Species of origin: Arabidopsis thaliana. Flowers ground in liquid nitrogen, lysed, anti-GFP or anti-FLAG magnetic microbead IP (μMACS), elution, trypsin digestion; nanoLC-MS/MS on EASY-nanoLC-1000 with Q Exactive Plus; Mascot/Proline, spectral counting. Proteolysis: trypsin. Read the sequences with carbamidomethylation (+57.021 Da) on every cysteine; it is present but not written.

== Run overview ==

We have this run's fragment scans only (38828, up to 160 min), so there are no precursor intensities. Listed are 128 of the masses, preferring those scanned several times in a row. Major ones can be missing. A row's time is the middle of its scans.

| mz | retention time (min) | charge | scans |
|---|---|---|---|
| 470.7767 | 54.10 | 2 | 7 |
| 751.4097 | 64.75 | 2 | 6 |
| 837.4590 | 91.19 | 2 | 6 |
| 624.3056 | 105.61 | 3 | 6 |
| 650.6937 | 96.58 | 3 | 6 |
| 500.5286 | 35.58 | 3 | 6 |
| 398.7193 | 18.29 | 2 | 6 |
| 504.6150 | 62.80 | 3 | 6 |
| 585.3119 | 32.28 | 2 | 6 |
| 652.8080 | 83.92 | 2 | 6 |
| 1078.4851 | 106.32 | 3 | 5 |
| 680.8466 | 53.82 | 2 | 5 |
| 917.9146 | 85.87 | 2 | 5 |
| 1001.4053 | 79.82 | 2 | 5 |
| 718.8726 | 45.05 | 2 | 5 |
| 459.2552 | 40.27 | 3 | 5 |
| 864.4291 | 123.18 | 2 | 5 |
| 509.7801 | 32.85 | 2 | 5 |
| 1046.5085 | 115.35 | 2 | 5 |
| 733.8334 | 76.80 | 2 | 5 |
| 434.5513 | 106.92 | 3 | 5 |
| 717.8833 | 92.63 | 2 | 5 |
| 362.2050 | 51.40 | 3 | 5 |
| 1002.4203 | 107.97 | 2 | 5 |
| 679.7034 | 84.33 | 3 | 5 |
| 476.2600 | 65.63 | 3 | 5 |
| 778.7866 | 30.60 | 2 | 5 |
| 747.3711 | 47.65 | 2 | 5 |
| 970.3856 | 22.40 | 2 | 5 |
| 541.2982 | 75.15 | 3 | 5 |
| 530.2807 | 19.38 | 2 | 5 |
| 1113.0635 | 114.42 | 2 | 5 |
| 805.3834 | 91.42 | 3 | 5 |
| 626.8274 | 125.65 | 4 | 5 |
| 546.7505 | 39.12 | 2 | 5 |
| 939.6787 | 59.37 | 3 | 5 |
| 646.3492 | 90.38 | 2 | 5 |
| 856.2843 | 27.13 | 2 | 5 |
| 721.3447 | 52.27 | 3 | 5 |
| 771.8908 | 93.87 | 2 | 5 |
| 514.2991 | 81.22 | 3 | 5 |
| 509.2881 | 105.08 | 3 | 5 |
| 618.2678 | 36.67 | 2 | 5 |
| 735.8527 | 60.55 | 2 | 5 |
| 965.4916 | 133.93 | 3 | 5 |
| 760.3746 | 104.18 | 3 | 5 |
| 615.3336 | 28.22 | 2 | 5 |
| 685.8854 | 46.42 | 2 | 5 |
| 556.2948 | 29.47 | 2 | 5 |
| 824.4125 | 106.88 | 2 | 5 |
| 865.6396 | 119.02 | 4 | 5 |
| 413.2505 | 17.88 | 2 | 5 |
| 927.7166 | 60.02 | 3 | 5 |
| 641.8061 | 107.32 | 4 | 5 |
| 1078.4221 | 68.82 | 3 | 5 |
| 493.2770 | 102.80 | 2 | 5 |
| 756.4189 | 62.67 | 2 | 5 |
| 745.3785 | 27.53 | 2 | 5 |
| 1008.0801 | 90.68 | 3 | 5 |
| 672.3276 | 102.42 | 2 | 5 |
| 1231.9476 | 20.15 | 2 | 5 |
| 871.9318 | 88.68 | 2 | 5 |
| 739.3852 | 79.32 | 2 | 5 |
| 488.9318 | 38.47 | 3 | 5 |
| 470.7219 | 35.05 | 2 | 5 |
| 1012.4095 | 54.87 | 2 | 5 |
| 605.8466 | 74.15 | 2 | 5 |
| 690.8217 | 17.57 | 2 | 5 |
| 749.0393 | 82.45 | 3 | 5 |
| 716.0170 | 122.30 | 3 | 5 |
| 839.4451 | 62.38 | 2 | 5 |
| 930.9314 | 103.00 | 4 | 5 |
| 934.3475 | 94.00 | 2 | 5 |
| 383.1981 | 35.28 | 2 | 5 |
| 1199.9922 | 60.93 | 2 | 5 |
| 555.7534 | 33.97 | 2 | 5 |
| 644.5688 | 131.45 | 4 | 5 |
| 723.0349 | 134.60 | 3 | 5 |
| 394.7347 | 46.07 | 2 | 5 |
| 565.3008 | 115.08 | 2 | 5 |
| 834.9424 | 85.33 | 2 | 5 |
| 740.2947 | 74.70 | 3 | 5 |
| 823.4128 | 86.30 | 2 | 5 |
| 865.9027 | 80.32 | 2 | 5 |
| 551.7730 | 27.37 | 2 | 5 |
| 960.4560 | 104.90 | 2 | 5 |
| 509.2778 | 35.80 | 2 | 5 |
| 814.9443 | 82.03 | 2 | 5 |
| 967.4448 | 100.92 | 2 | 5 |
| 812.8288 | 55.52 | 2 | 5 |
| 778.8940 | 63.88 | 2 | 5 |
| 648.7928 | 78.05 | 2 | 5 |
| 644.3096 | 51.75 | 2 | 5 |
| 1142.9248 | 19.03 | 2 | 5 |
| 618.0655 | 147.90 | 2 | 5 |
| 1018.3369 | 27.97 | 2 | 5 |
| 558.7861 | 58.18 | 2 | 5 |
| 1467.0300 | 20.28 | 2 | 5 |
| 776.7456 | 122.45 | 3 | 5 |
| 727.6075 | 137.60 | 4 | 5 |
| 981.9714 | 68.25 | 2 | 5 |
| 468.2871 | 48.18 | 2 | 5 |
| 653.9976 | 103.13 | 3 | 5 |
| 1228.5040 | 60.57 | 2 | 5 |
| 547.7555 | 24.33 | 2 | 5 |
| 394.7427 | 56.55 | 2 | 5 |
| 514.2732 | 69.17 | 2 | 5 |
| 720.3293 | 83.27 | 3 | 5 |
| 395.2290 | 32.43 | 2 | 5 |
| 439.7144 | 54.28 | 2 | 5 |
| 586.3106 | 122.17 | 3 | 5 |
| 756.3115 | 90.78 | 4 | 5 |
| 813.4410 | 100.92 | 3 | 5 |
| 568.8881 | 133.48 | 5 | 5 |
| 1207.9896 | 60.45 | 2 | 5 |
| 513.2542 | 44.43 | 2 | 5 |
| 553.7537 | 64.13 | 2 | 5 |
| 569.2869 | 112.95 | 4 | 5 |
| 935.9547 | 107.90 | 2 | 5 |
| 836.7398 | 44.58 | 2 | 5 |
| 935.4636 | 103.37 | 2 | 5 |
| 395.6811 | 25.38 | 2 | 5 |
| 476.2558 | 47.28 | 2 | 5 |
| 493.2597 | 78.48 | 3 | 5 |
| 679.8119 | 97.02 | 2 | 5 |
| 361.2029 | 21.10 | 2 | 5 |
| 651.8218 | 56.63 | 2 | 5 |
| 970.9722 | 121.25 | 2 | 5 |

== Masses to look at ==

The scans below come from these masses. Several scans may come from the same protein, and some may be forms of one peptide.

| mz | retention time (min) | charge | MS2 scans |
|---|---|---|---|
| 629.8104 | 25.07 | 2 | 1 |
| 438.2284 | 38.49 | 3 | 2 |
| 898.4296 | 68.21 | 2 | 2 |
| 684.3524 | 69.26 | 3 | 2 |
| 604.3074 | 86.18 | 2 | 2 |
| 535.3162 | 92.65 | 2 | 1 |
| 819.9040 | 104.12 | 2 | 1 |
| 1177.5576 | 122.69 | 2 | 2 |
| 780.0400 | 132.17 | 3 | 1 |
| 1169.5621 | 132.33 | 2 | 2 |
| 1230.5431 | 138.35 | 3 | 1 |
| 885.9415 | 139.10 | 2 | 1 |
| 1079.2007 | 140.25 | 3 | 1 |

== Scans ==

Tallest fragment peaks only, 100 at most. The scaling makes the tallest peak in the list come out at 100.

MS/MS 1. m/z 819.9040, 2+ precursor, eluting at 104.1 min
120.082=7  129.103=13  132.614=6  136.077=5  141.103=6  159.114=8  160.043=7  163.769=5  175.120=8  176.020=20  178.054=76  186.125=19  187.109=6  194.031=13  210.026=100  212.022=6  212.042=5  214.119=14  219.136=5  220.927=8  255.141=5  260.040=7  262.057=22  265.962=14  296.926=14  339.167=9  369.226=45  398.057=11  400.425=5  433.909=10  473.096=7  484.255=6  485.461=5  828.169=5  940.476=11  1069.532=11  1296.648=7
Top hit: NVEGGLEIIDDDPPR (prob. 99%)
From: Proline-rich spliceosome-associated (PSP) family protein / zinc knuckle (CCHC-type) family protein (MBB18.15, Q93YW4)
Peak annotations: 175.120 [y1]; 369.226 [y3]; 484.255 [y4]; 940.476 [y8]; 1296.648 [y12]; 214.119 [b2]; 186.125 [a2]

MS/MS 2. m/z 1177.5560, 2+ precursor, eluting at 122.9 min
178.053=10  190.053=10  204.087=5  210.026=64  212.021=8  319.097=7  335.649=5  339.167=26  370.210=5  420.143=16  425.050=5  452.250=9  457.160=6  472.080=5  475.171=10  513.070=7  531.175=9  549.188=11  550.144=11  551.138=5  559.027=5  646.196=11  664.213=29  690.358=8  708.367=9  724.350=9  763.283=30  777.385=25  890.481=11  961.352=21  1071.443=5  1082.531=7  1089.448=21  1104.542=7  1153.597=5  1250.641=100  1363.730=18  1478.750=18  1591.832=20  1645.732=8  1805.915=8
Top hit: [Acetyl]-M[Oxidation]ETEDVLDIPASSNFGSEVKK (prob. 99%)
From: Proline-rich spliceosome-associated (PSP) family protein / zinc knuckle (CCHC-type) family protein (MBB18.15, Q93YW4)
Peak annotations: 1153.597 [y11]; 1250.641 [y12]; 1363.730 [y13]; 1478.750 [y14]; 1591.832 [y15]; 1805.915 [y17]; 190.053 [b1]; 319.097 [b2]; 420.143 [b3]; 549.188 [b4]; 664.213 [b5]; 763.283 [b6]; 890.481 [y8-H2O]; 531.175 [b4-H2O]; 646.196 [b5-H2O]; 475.171 [internal ETED]

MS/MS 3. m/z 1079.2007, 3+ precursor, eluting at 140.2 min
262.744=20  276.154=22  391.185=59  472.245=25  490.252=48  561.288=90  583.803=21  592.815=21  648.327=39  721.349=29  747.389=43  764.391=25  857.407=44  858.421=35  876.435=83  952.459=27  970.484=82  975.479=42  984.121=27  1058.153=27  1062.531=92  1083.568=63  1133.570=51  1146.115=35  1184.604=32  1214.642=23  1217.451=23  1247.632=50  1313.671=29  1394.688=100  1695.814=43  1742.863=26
Top hit: IVGGQESGEILTEQVSDVFNASVESVAVDEK (prob. 99%)
From: Proline-rich spliceosome-associated (PSP) family protein / zinc knuckle (CCHC-type) family protein (MBB18.15, Q93YW4)
Peak annotations: 276.154 [y2]; 391.185 [y3]; 490.252 [y4]; 561.288 [y5]; 747.389 [y7]; 876.435 [y8]; 1062.531 [y10]; 1133.570 [y11]; 1247.632 [y12]; 1394.688 [y13]; 1695.814 [y16]; 857.407 [b9]; 970.484 [b10]; 1083.568 [b11]; 1184.604 [b12]; 1313.671 [b13]; 1742.863 [b17]; 472.245 [y4-H2O]; 858.421 [y8-H2O]; 952.459 [b10-H2O]

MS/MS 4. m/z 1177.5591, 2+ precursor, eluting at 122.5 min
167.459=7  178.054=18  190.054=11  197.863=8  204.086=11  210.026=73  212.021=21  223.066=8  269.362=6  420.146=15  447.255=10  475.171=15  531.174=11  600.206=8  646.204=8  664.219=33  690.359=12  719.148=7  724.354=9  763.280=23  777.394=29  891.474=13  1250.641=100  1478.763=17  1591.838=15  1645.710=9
The same precursor as scan 2 and at about the same time. Shared peaks include that scan's b1, b3, b5, b6, y12, y14 and y15.
Top hit: [Acetyl]-M[Oxidation]ETEDVLDIPASSNFGSEVKK (prob. 90%)
From: Proline-rich spliceosome-associated (PSP) family protein / zinc knuckle (CCHC-type) family protein (MBB18.15, Q93YW4)
Peak annotations: 1250.641 [y12]; 1478.763 [y14]; 1591.838 [y15]; 190.054 [b1]; 420.146 [b3]; 664.219 [b5]; 763.280 [b6]; 891.474 [y8-NH3]; 531.174 [b4-H2O]; 646.204 [b5-H2O]; 475.171 [internal ETED]

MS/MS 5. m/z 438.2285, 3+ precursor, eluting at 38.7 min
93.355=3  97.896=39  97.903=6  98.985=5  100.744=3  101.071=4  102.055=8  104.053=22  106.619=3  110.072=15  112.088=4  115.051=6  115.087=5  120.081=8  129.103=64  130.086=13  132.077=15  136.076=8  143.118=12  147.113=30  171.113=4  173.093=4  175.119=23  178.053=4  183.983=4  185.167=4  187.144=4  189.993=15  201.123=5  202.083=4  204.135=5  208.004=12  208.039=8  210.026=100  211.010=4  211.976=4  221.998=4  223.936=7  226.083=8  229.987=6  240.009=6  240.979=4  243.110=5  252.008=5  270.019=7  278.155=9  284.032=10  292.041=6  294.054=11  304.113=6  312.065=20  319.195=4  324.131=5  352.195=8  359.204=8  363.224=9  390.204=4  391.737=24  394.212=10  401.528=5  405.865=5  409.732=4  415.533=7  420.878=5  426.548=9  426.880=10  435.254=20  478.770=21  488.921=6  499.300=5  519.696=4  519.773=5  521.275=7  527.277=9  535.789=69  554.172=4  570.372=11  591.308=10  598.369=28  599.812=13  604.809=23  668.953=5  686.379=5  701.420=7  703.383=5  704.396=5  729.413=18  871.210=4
Top hit: NQNSSGPRLPSR (prob. 99%)
From: Proline-rich spliceosome-associated (PSP) family protein / zinc knuckle (CCHC-type) family protein (MBB18.15, Q93YW4)
Peak annotations: 175.119 [y1]; 359.204 [y3]; 363.224 [y6²⁺]; 391.737 [y7²⁺]; 435.254 [y8²⁺]; 478.770 [y9²⁺]; 535.789 [y10²⁺]; 599.812 [y11²⁺]; 243.110 [b2]; 527.277 [y10-NH3²⁺]; 591.308 [y11-NH3²⁺]; 226.083 [b2-NH3]; 101.071 [immonium Q]; 112.088 [immonium R-NH3]

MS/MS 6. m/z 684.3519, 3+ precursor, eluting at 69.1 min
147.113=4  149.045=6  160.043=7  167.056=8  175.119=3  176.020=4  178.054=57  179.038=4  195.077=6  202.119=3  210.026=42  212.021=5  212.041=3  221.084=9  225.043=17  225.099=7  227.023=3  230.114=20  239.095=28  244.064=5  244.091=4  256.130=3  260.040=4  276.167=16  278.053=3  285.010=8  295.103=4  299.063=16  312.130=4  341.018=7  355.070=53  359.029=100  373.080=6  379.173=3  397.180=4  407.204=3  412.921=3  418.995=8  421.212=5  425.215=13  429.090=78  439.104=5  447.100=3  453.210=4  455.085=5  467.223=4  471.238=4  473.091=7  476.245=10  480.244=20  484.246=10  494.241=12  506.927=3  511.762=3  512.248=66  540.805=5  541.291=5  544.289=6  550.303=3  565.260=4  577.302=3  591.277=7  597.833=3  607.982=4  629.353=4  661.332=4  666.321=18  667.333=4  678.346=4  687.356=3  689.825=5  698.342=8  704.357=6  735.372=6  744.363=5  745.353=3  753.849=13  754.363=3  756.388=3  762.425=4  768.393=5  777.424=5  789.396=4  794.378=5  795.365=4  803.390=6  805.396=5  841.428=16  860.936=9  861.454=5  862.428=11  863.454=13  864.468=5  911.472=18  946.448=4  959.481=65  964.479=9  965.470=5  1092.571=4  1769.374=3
Top hit: TQTGKYDGLKPGTLDAETR (prob. 99%)
From: Proline-rich spliceosome-associated (PSP) family protein / zinc knuckle (CCHC-type) family protein (MBB18.15, Q93YW4)
Peak annotations: 175.119 [y1]; 276.167 [y2]; 476.245 [y4]; 591.277 [y5]; 704.357 [y6]; 805.396 [y7]; 862.428 [y8]; 959.481 [y9]; 480.244 [y9²⁺]; 544.289 [y10²⁺]; 629.353 [y12²⁺]; 768.393 [y14²⁺]; 860.936 [y16²⁺]; 911.472 [y17²⁺]; 607.982 [y17³⁺]; 230.114 [b2]; 794.378 [b7]; 964.479 [b9]; 1092.571 [b10]; 471.238 [y9-H2O²⁺]; 661.332 [b6-H2O]; 946.448 [b9-H2O]; 202.119 [a2]; 678.346 [prec-H2O³⁺]; 256.130 [internal PGT]

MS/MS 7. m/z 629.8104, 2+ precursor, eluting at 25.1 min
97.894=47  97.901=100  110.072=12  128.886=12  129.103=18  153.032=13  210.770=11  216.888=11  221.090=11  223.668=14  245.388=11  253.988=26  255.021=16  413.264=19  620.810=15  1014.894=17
Top hit: unassigned

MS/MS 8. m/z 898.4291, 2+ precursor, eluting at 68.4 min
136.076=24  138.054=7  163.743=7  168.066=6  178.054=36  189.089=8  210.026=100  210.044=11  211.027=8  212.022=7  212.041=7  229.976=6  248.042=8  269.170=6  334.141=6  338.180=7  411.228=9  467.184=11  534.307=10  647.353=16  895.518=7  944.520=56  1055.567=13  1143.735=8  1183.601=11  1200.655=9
Top hit: TSYDEQQPTVHVTYK (prob. 90%)
From: Proline-rich spliceosome-associated (PSP) family protein / zinc knuckle (CCHC-type) family protein (MBB18.15, Q93YW4)
Peak annotations: 411.228 [y3]; 647.353 [y5]; 944.520 [y8]; 1200.655 [y10]; 189.089 [b2]; 467.184 [b4]; 1055.567 [y9-NH3]; 1183.601 [y10-NH3]; 334.141 [b3-H2O]; 534.307 [internal PTVHV]; 136.076 [immonium Y]

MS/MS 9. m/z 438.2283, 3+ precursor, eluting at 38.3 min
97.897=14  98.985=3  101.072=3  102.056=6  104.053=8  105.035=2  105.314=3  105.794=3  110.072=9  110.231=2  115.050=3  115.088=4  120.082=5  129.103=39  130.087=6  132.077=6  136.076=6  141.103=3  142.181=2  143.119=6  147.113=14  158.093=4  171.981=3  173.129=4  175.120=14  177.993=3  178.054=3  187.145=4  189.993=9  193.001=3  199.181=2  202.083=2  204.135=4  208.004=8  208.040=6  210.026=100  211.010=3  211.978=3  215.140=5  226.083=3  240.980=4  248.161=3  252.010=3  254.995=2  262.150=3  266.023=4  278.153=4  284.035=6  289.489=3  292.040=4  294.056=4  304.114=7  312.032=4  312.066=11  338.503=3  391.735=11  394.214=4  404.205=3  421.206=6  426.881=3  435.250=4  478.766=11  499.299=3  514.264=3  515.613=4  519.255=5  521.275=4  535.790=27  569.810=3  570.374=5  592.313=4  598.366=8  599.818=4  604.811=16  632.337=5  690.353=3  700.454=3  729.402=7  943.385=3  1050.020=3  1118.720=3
The same precursor as scan 5 and at about the same time. Shared peaks include that scan's y1, y7²⁺, y8²⁺, y9²⁺, y10²⁺ and y11²⁺.
Top hit: NQNSSGPRLPSR (prob. 99%)
From: Proline-rich spliceosome-associated (PSP) family protein / zinc knuckle (CCHC-type) family protein (MBB18.15, Q93YW4)
Peak annotations: 175.120 [y1]; 262.150 [y2]; 391.735 [y7²⁺]; 435.250 [y8²⁺]; 478.766 [y9²⁺]; 535.790 [y10²⁺]; 599.818 [y11²⁺]; 421.206 [b8²⁺]; 158.093 [y1-NH3]; 226.083 [b2-NH3]; 101.072 [immonium Q]

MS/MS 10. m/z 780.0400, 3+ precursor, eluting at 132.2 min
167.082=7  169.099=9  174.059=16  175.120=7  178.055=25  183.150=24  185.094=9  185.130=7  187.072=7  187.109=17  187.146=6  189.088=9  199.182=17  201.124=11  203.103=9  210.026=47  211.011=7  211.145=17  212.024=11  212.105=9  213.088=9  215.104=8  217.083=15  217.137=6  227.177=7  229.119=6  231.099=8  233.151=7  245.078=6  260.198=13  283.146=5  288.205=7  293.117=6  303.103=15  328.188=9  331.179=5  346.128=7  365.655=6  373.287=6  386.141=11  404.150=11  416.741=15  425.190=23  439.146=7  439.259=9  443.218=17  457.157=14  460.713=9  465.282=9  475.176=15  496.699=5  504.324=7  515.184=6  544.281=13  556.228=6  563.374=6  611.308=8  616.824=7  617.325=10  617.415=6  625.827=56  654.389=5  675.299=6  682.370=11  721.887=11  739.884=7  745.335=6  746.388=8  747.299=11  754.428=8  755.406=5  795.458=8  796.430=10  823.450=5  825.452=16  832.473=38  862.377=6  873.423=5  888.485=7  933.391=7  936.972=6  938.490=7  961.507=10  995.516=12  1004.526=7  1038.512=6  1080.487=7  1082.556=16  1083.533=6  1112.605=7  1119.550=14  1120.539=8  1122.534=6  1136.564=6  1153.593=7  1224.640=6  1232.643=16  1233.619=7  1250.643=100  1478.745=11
Against scan 2, this peptide measures about 16.00 Da lighter. Recurring here: that scan's y11 and y12. Moved by the same mass: scan 2's b1 to 174.059, b2 to 303.103, b3 to 404.150, b6 to 747.299.
Top hit: [Acetyl]-METEDVLDIPASSNFGSEVKK (prob. 99%)
From: Proline-rich spliceosome-associated (PSP) family protein / zinc knuckle (CCHC-type) family protein (MBB18.15, Q93YW4)
Peak annotations: 995.516 [y9]; 1082.556 [y10]; 1153.593 [y11]; 1250.643 [y12]; 625.827 [y12²⁺]; 682.370 [y13²⁺]; 739.884 [y14²⁺]; 796.430 [y15²⁺]; 174.059 [b1]; 303.103 [b2]; 404.150 [b3]; 747.299 [b6]; 1136.564 [y11-NH3]; 1232.643 [y12-H2O]; 1233.619 [y12-NH3]; 616.824 [y12-H2O²⁺]; 386.141 [b3-H2O]; 515.184 [b4-H2O]; 328.188 [internal DVL]; 346.128 [internal TED]; 439.259 [internal LDIP]; 443.218 [internal DVLD]; 617.325 [y12-H2O²⁺ isotope]

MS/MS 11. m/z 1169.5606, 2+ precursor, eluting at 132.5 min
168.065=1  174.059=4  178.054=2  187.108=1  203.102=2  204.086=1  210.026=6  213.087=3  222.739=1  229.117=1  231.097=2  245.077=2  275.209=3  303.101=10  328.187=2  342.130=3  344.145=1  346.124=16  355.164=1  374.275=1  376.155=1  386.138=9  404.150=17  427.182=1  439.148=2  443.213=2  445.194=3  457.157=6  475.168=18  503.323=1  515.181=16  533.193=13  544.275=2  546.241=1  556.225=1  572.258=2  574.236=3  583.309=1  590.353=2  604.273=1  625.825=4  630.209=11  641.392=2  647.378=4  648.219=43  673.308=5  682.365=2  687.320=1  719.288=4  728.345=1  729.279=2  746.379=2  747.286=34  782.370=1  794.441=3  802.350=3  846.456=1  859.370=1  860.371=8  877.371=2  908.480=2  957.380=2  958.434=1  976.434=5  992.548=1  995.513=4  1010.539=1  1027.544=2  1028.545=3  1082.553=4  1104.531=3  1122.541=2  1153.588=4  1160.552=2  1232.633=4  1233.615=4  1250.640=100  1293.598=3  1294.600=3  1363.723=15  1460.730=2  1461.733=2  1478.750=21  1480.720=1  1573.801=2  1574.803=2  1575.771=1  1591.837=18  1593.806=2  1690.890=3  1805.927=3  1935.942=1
Same neutral mass as scan 10, at another charge and at about the same time. Recurring here: scan 10's b3, b6, y9, y10, y11, y12, y12²⁺ and y13²⁺.
Top hit: [Acetyl]-METEDVLDIPASSNFGSEVKK (prob. 99%)
From: Proline-rich spliceosome-associated (PSP) family protein / zinc knuckle (CCHC-type) family protein (MBB18.15, Q93YW4)
Peak annotations: 275.209 [y2]; 374.275 [y3]; 503.323 [y4]; 590.353 [y5]; 647.378 [y6]; 794.441 [y7]; 908.480 [y8]; 995.513 [y9]; 1082.553 [y10]; 1153.588 [y11]; 1250.640 [y12]; 625.825 [y12²⁺]; 1363.723 [y13]; 682.365 [y13²⁺]; 1478.750 [y14]; 1591.837 [y15]; 1690.890 [y16]; 1805.927 [y17]; 174.059 [b1]; 303.101 [b2]; 404.150 [b3]; 533.193 [b4]; 648.219 [b5]; 747.286 [b6]; 860.371 [b7]; 1232.633 [y12-H2O]; 1233.615 [y12-NH3]; 1460.730 [y14-H2O]; 1461.733 [y14-NH3]; 1574.803 [y15-NH3]; 386.138 [b3-H2O]; 515.181 [b4-H2O]; 630.209 [b5-H2O]; 729.279 [b6-H2O]; 957.380 [b8-H2O]; 376.155 [a3]; 719.288 [a6]; 1160.552 [prec-H2O²⁺]; 203.102 [internal ET-CO]; 213.087 [internal ET-H2O]; 229.117 [internal LD]; 231.097 [internal ET]; 245.077 [internal ED]; 328.187 [internal DVL]; 344.145 [internal EDV]; 346.124 [internal TED]; 443.213 [internal DVLD]; 445.194 [internal TEDV]; 475.168 [internal ETED]; 604.273 [internal PASSNF]

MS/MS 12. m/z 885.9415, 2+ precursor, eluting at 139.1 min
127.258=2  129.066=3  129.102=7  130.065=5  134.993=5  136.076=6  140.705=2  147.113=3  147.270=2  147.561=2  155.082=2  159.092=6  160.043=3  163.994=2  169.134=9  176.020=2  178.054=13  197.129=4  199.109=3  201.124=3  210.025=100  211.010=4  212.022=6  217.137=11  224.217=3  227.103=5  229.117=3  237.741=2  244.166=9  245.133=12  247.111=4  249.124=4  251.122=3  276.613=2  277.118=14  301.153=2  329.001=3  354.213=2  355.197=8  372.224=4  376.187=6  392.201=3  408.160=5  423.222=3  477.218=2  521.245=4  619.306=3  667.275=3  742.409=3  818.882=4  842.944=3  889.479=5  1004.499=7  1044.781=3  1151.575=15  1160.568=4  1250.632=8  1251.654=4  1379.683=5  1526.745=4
Top hit: LMFEVFDFEQIQPK (prob. 99%)
From: Ribonuclease III domain-containing protein RNC1, chloroplastic (RNC1, Q9SZV0)
Peak annotations: 147.113 [y1]; 244.166 [y2]; 372.224 [y3]; 742.409 [y6]; 889.479 [y7]; 1004.499 [y8]; 1151.575 [y9]; 1250.632 [y10]; 1379.683 [y11]; 1526.745 [y12]; 245.133 [b2]; 392.201 [b3]; 521.245 [b4]; 129.102 [y1-H2O]; 354.213 [y3-H2O]; 355.197 [y3-NH3]; 217.137 [a2]; 376.187 [internal FEV]; 408.160 [internal MFE]

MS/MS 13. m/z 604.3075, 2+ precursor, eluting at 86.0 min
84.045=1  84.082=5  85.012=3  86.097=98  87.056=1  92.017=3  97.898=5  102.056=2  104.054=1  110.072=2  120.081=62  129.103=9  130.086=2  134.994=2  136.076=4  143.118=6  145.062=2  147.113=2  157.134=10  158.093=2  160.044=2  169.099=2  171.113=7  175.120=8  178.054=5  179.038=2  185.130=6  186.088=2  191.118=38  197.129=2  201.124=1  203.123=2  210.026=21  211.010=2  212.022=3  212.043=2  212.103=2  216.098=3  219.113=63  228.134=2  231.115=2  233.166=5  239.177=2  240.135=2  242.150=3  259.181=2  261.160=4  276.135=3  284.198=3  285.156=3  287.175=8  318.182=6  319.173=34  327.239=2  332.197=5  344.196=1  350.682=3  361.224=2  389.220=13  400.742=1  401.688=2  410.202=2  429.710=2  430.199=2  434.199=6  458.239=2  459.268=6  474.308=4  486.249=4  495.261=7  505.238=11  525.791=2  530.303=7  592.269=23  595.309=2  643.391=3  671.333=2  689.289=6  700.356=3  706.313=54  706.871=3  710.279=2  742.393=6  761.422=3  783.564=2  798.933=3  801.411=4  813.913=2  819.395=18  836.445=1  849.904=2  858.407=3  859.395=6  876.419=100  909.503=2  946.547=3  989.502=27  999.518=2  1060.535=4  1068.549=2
Top hit: FAIGLNSADGSR (prob. 99%)
From: Proline-rich spliceosome-associated (PSP) family protein / zinc knuckle (CCHC-type) family protein (MBB18.15, Q93YW4)
Peak annotations: 175.120 [y1]; 319.173 [y3]; 434.199 [y4]; 505.238 [y5]; 592.269 [y6]; 706.313 [y7]; 819.395 [y8]; 410.202 [y8²⁺]; 876.419 [y9]; 989.502 [y10]; 1060.535 [y11]; 219.113 [b2]; 332.197 [b3]; 389.220 [b4]; 158.093 [y1-NH3]; 689.289 [y7-NH3]; 401.688 [y8-NH3²⁺]; 858.407 [y9-H2O]; 859.395 [y9-NH3]; 429.710 [y9-H2O²⁺]; 430.199 [y9-NH3²⁺]; 486.249 [y10-H2O²⁺]; 191.118 [a2]; 361.224 [a4]; 595.309 [prec-H2O²⁺]; 143.118 [internal IG-CO]; 145.062 [internal GS]; 157.134 [internal AI-CO]; 171.113 [internal IG]; 185.130 [internal AI]; 228.134 [internal LN]; 242.150 [internal AIG]; 284.198 [internal IGL]; 285.156 [internal GLN]; 86.097 [immonium L/I]; 87.056 [immonium N]; 120.081 [immonium F]
Looks chimeric with: VMLRPASPGTGVIAGGAVR, charge 3, m/z 603.68; its peaks: 231.115 [b2]; 459.268 [y5]; 530.303 [y6]; 643.391 [y7]; 909.503 [b9]

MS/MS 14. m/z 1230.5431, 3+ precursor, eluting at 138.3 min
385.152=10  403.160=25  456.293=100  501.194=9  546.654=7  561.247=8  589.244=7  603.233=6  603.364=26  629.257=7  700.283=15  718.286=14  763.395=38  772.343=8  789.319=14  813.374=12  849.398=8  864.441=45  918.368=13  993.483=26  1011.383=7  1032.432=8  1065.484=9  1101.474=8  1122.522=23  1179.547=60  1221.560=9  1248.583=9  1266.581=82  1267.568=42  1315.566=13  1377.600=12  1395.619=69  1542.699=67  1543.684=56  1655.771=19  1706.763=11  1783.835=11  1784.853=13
Top hit: WSEWEAENTSLAQDQEQLFESGEETCFPAIR isolated at M+2 (prob. 60%); else WSEWEAENTSLAQ[Deamidated]DQEQLFESGEETCFPAIR isolated at M+1 (prob. 10%); else WSEWEAENTSLAQDQ[Deamidated]EQLFESGEETCFPAIR isolated at M+1 (prob. 10%); else WSEWEAEN[Deamidated]TSLAQDQEQLFESGEETCFPAIR isolated at M+1 (prob. 10%)
From: Proline-rich spliceosome-associated (PSP) family protein / zinc knuckle (CCHC-type) family protein (MBB18.15, Q93YW4)
Peak annotations for the first candidate: 456.293 [y4]; 603.364 [y5]; 763.395 [y6]; 864.441 [y7]; 993.483 [y8]; 1122.522 [y9]; 1179.547 [y10]; 1266.581 [y11]; 1395.619 [y12]; 1542.699 [y13]; 1655.771 [y14]; 1783.835 [y15]; 403.160 [b3]; 589.244 [b4]; 718.286 [b5]; 789.319 [b6]; 918.368 [b7]; 1248.583 [y11-H2O]; 1377.600 [y12-H2O]; 385.152 [b3-H2O]; 700.283 [b5-H2O]; 1315.566 [b11-H2O]; 561.247 [a4]; 501.194 [internal QDQE]; 1784.853 [y15 isotope]

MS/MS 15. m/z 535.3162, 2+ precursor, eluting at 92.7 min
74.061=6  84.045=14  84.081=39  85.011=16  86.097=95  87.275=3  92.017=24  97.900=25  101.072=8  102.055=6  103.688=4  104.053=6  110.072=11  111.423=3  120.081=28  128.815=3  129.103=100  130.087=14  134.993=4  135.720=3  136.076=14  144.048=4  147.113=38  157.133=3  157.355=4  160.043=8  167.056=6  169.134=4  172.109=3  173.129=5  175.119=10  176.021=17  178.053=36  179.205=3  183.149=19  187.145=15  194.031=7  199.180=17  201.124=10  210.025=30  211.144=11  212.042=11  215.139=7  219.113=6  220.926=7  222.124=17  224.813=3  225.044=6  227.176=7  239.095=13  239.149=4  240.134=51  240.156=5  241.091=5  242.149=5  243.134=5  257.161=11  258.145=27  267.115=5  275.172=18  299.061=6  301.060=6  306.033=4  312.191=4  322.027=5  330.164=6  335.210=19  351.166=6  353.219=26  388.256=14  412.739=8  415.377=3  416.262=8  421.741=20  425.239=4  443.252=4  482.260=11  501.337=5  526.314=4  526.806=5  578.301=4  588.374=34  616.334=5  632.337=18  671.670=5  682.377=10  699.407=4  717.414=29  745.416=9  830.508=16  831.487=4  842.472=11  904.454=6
Top hit: [Gln->pyro-Glu]-QKLESLLQK (prob. 99%)
From: Proline-rich spliceosome-associated (PSP) family protein / zinc knuckle (CCHC-type) family protein (MBB18.15, Q93YW4)
Peak annotations: 147.113 [y1]; 275.172 [y2]; 388.256 [y3]; 501.337 [y4]; 588.374 [y5]; 717.414 [y6]; 240.134 [b2]; 353.219 [b3]; 482.260 [b4]; 682.377 [b6]; 129.103 [y1-H2O]; 130.087 [y1-NH3]; 257.161 [y2-H2O]; 258.145 [y2-NH3]; 699.407 [y6-H2O]; 222.124 [b2-H2O]; 335.210 [b3-H2O]; 84.045 [a1]; 526.314 [prec-H2O²⁺]; 526.806 [prec-NH3²⁺]; 330.164 [internal LES]; 443.252 [internal LESL]; 84.081 [immonium K-NH3]; 86.097 [immonium L/I]; 101.072 [immonium Q]; 102.055 [immonium E]

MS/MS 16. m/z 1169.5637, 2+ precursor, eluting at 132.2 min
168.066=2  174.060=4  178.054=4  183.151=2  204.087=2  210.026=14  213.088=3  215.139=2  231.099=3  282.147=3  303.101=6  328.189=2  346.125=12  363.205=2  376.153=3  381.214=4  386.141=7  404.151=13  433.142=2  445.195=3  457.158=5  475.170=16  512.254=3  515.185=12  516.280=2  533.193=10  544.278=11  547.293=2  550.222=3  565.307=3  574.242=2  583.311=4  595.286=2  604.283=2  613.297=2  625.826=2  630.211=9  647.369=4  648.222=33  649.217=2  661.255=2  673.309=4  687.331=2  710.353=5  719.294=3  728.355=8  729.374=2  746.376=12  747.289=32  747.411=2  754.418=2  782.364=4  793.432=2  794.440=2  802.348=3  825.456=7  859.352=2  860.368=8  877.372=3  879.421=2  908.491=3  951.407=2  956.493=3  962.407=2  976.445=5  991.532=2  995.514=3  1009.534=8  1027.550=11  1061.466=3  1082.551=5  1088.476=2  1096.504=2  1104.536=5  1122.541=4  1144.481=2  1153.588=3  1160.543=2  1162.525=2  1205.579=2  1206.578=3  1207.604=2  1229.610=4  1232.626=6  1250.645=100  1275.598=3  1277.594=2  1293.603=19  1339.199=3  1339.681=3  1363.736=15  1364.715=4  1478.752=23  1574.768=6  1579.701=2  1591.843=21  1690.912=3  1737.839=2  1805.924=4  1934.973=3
The same precursor as scan 11 and at about the same time. Shared peaks include scan 11's y11, y12, y12²⁺, y13, y14, y15, y16 and y17.
Top hit: [Acetyl]-METEDVLDIPASSNFGSEVKK (prob. 99%)
From: Proline-rich spliceosome-associated (PSP) family protein / zinc knuckle (CCHC-type) family protein (MBB18.15, Q93YW4)
Peak annotations: 647.369 [y6]; 794.440 [y7]; 908.491 [y8]; 995.514 [y9]; 1082.551 [y10]; 1153.588 [y11]; 1250.645 [y12]; 625.826 [y12²⁺]; 1363.736 [y13]; 1478.752 [y14]; 1591.843 [y15]; 1690.912 [y16]; 1805.924 [y17]; 1934.973 [y18]; 174.060 [b1]; 303.101 [b2]; 404.151 [b3]; 533.193 [b4]; 648.222 [b5]; 747.289 [b6]; 860.368 [b7]; 1088.476 [b9]; 1096.504 [b20²⁺]; 1232.626 [y12-H2O]; 386.141 [b3-H2O]; 515.185 [b4-H2O]; 630.211 [b5-H2O]; 376.153 [a3]; 719.294 [a6]; 1160.543 [prec-H2O²⁺]; 213.088 [internal ET-H2O]; 231.099 [internal ET]; 328.189 [internal DVL]; 346.125 [internal TED]; 445.195 [internal TEDV]; 475.170 [internal ETED]

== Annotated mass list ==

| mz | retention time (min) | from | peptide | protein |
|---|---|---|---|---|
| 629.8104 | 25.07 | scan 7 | unlabelled | - |
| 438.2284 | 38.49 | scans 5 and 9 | NQNSSGPRLPSR | MBB18.15 |
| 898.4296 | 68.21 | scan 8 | TSYDEQQPTVHVTYK | MBB18.15 |
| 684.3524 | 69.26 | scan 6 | TQTGKYDGLKPGTLDAETR | MBB18.15 |
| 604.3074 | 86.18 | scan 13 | FAIGLNSADGSR | MBB18.15 |
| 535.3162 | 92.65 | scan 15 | [Gln->pyro-Glu]-QKLESLLQK | MBB18.15 |
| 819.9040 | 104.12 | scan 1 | NVEGGLEIIDDDPPR | MBB18.15 |
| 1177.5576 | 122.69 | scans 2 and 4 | [Acetyl]-M[Oxidation]ETEDVLDIPASSNFGSEVKK | MBB18.15 |
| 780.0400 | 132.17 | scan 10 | [Acetyl]-METEDVLDIPASSNFGSEVKK | MBB18.15 |
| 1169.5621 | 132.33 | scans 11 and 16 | [Acetyl]-METEDVLDIPASSNFGSEVKK | MBB18.15 |
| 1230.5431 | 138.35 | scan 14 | WSEWEAENTSLAQDQEQLFESGEETCFPAIR isolated at M+2 (uncertain) | MBB18.15 |
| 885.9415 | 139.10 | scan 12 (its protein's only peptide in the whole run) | LMFEVFDFEQIQPK | RNC1 (rests on one peptide) |
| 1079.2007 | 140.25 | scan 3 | IVGGQESGEILTEQVSDVFNASVESVAVDEK | MBB18.15 |

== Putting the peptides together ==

- Scans 1, 2, 3, 4, 5, 6, 8, 9, 10, 11, 13, 14, 15 and 16: 9 peptides of Proline-rich spliceosome-associated (PSP) family protein / zinc knuckle (CCHC-type) family protein (MBB18.15, Q93YW4). These scans cover residues 1-21, 58-88, 115-129, 137-176, 216-242, 277-288 and 293-311 of its 532 residues.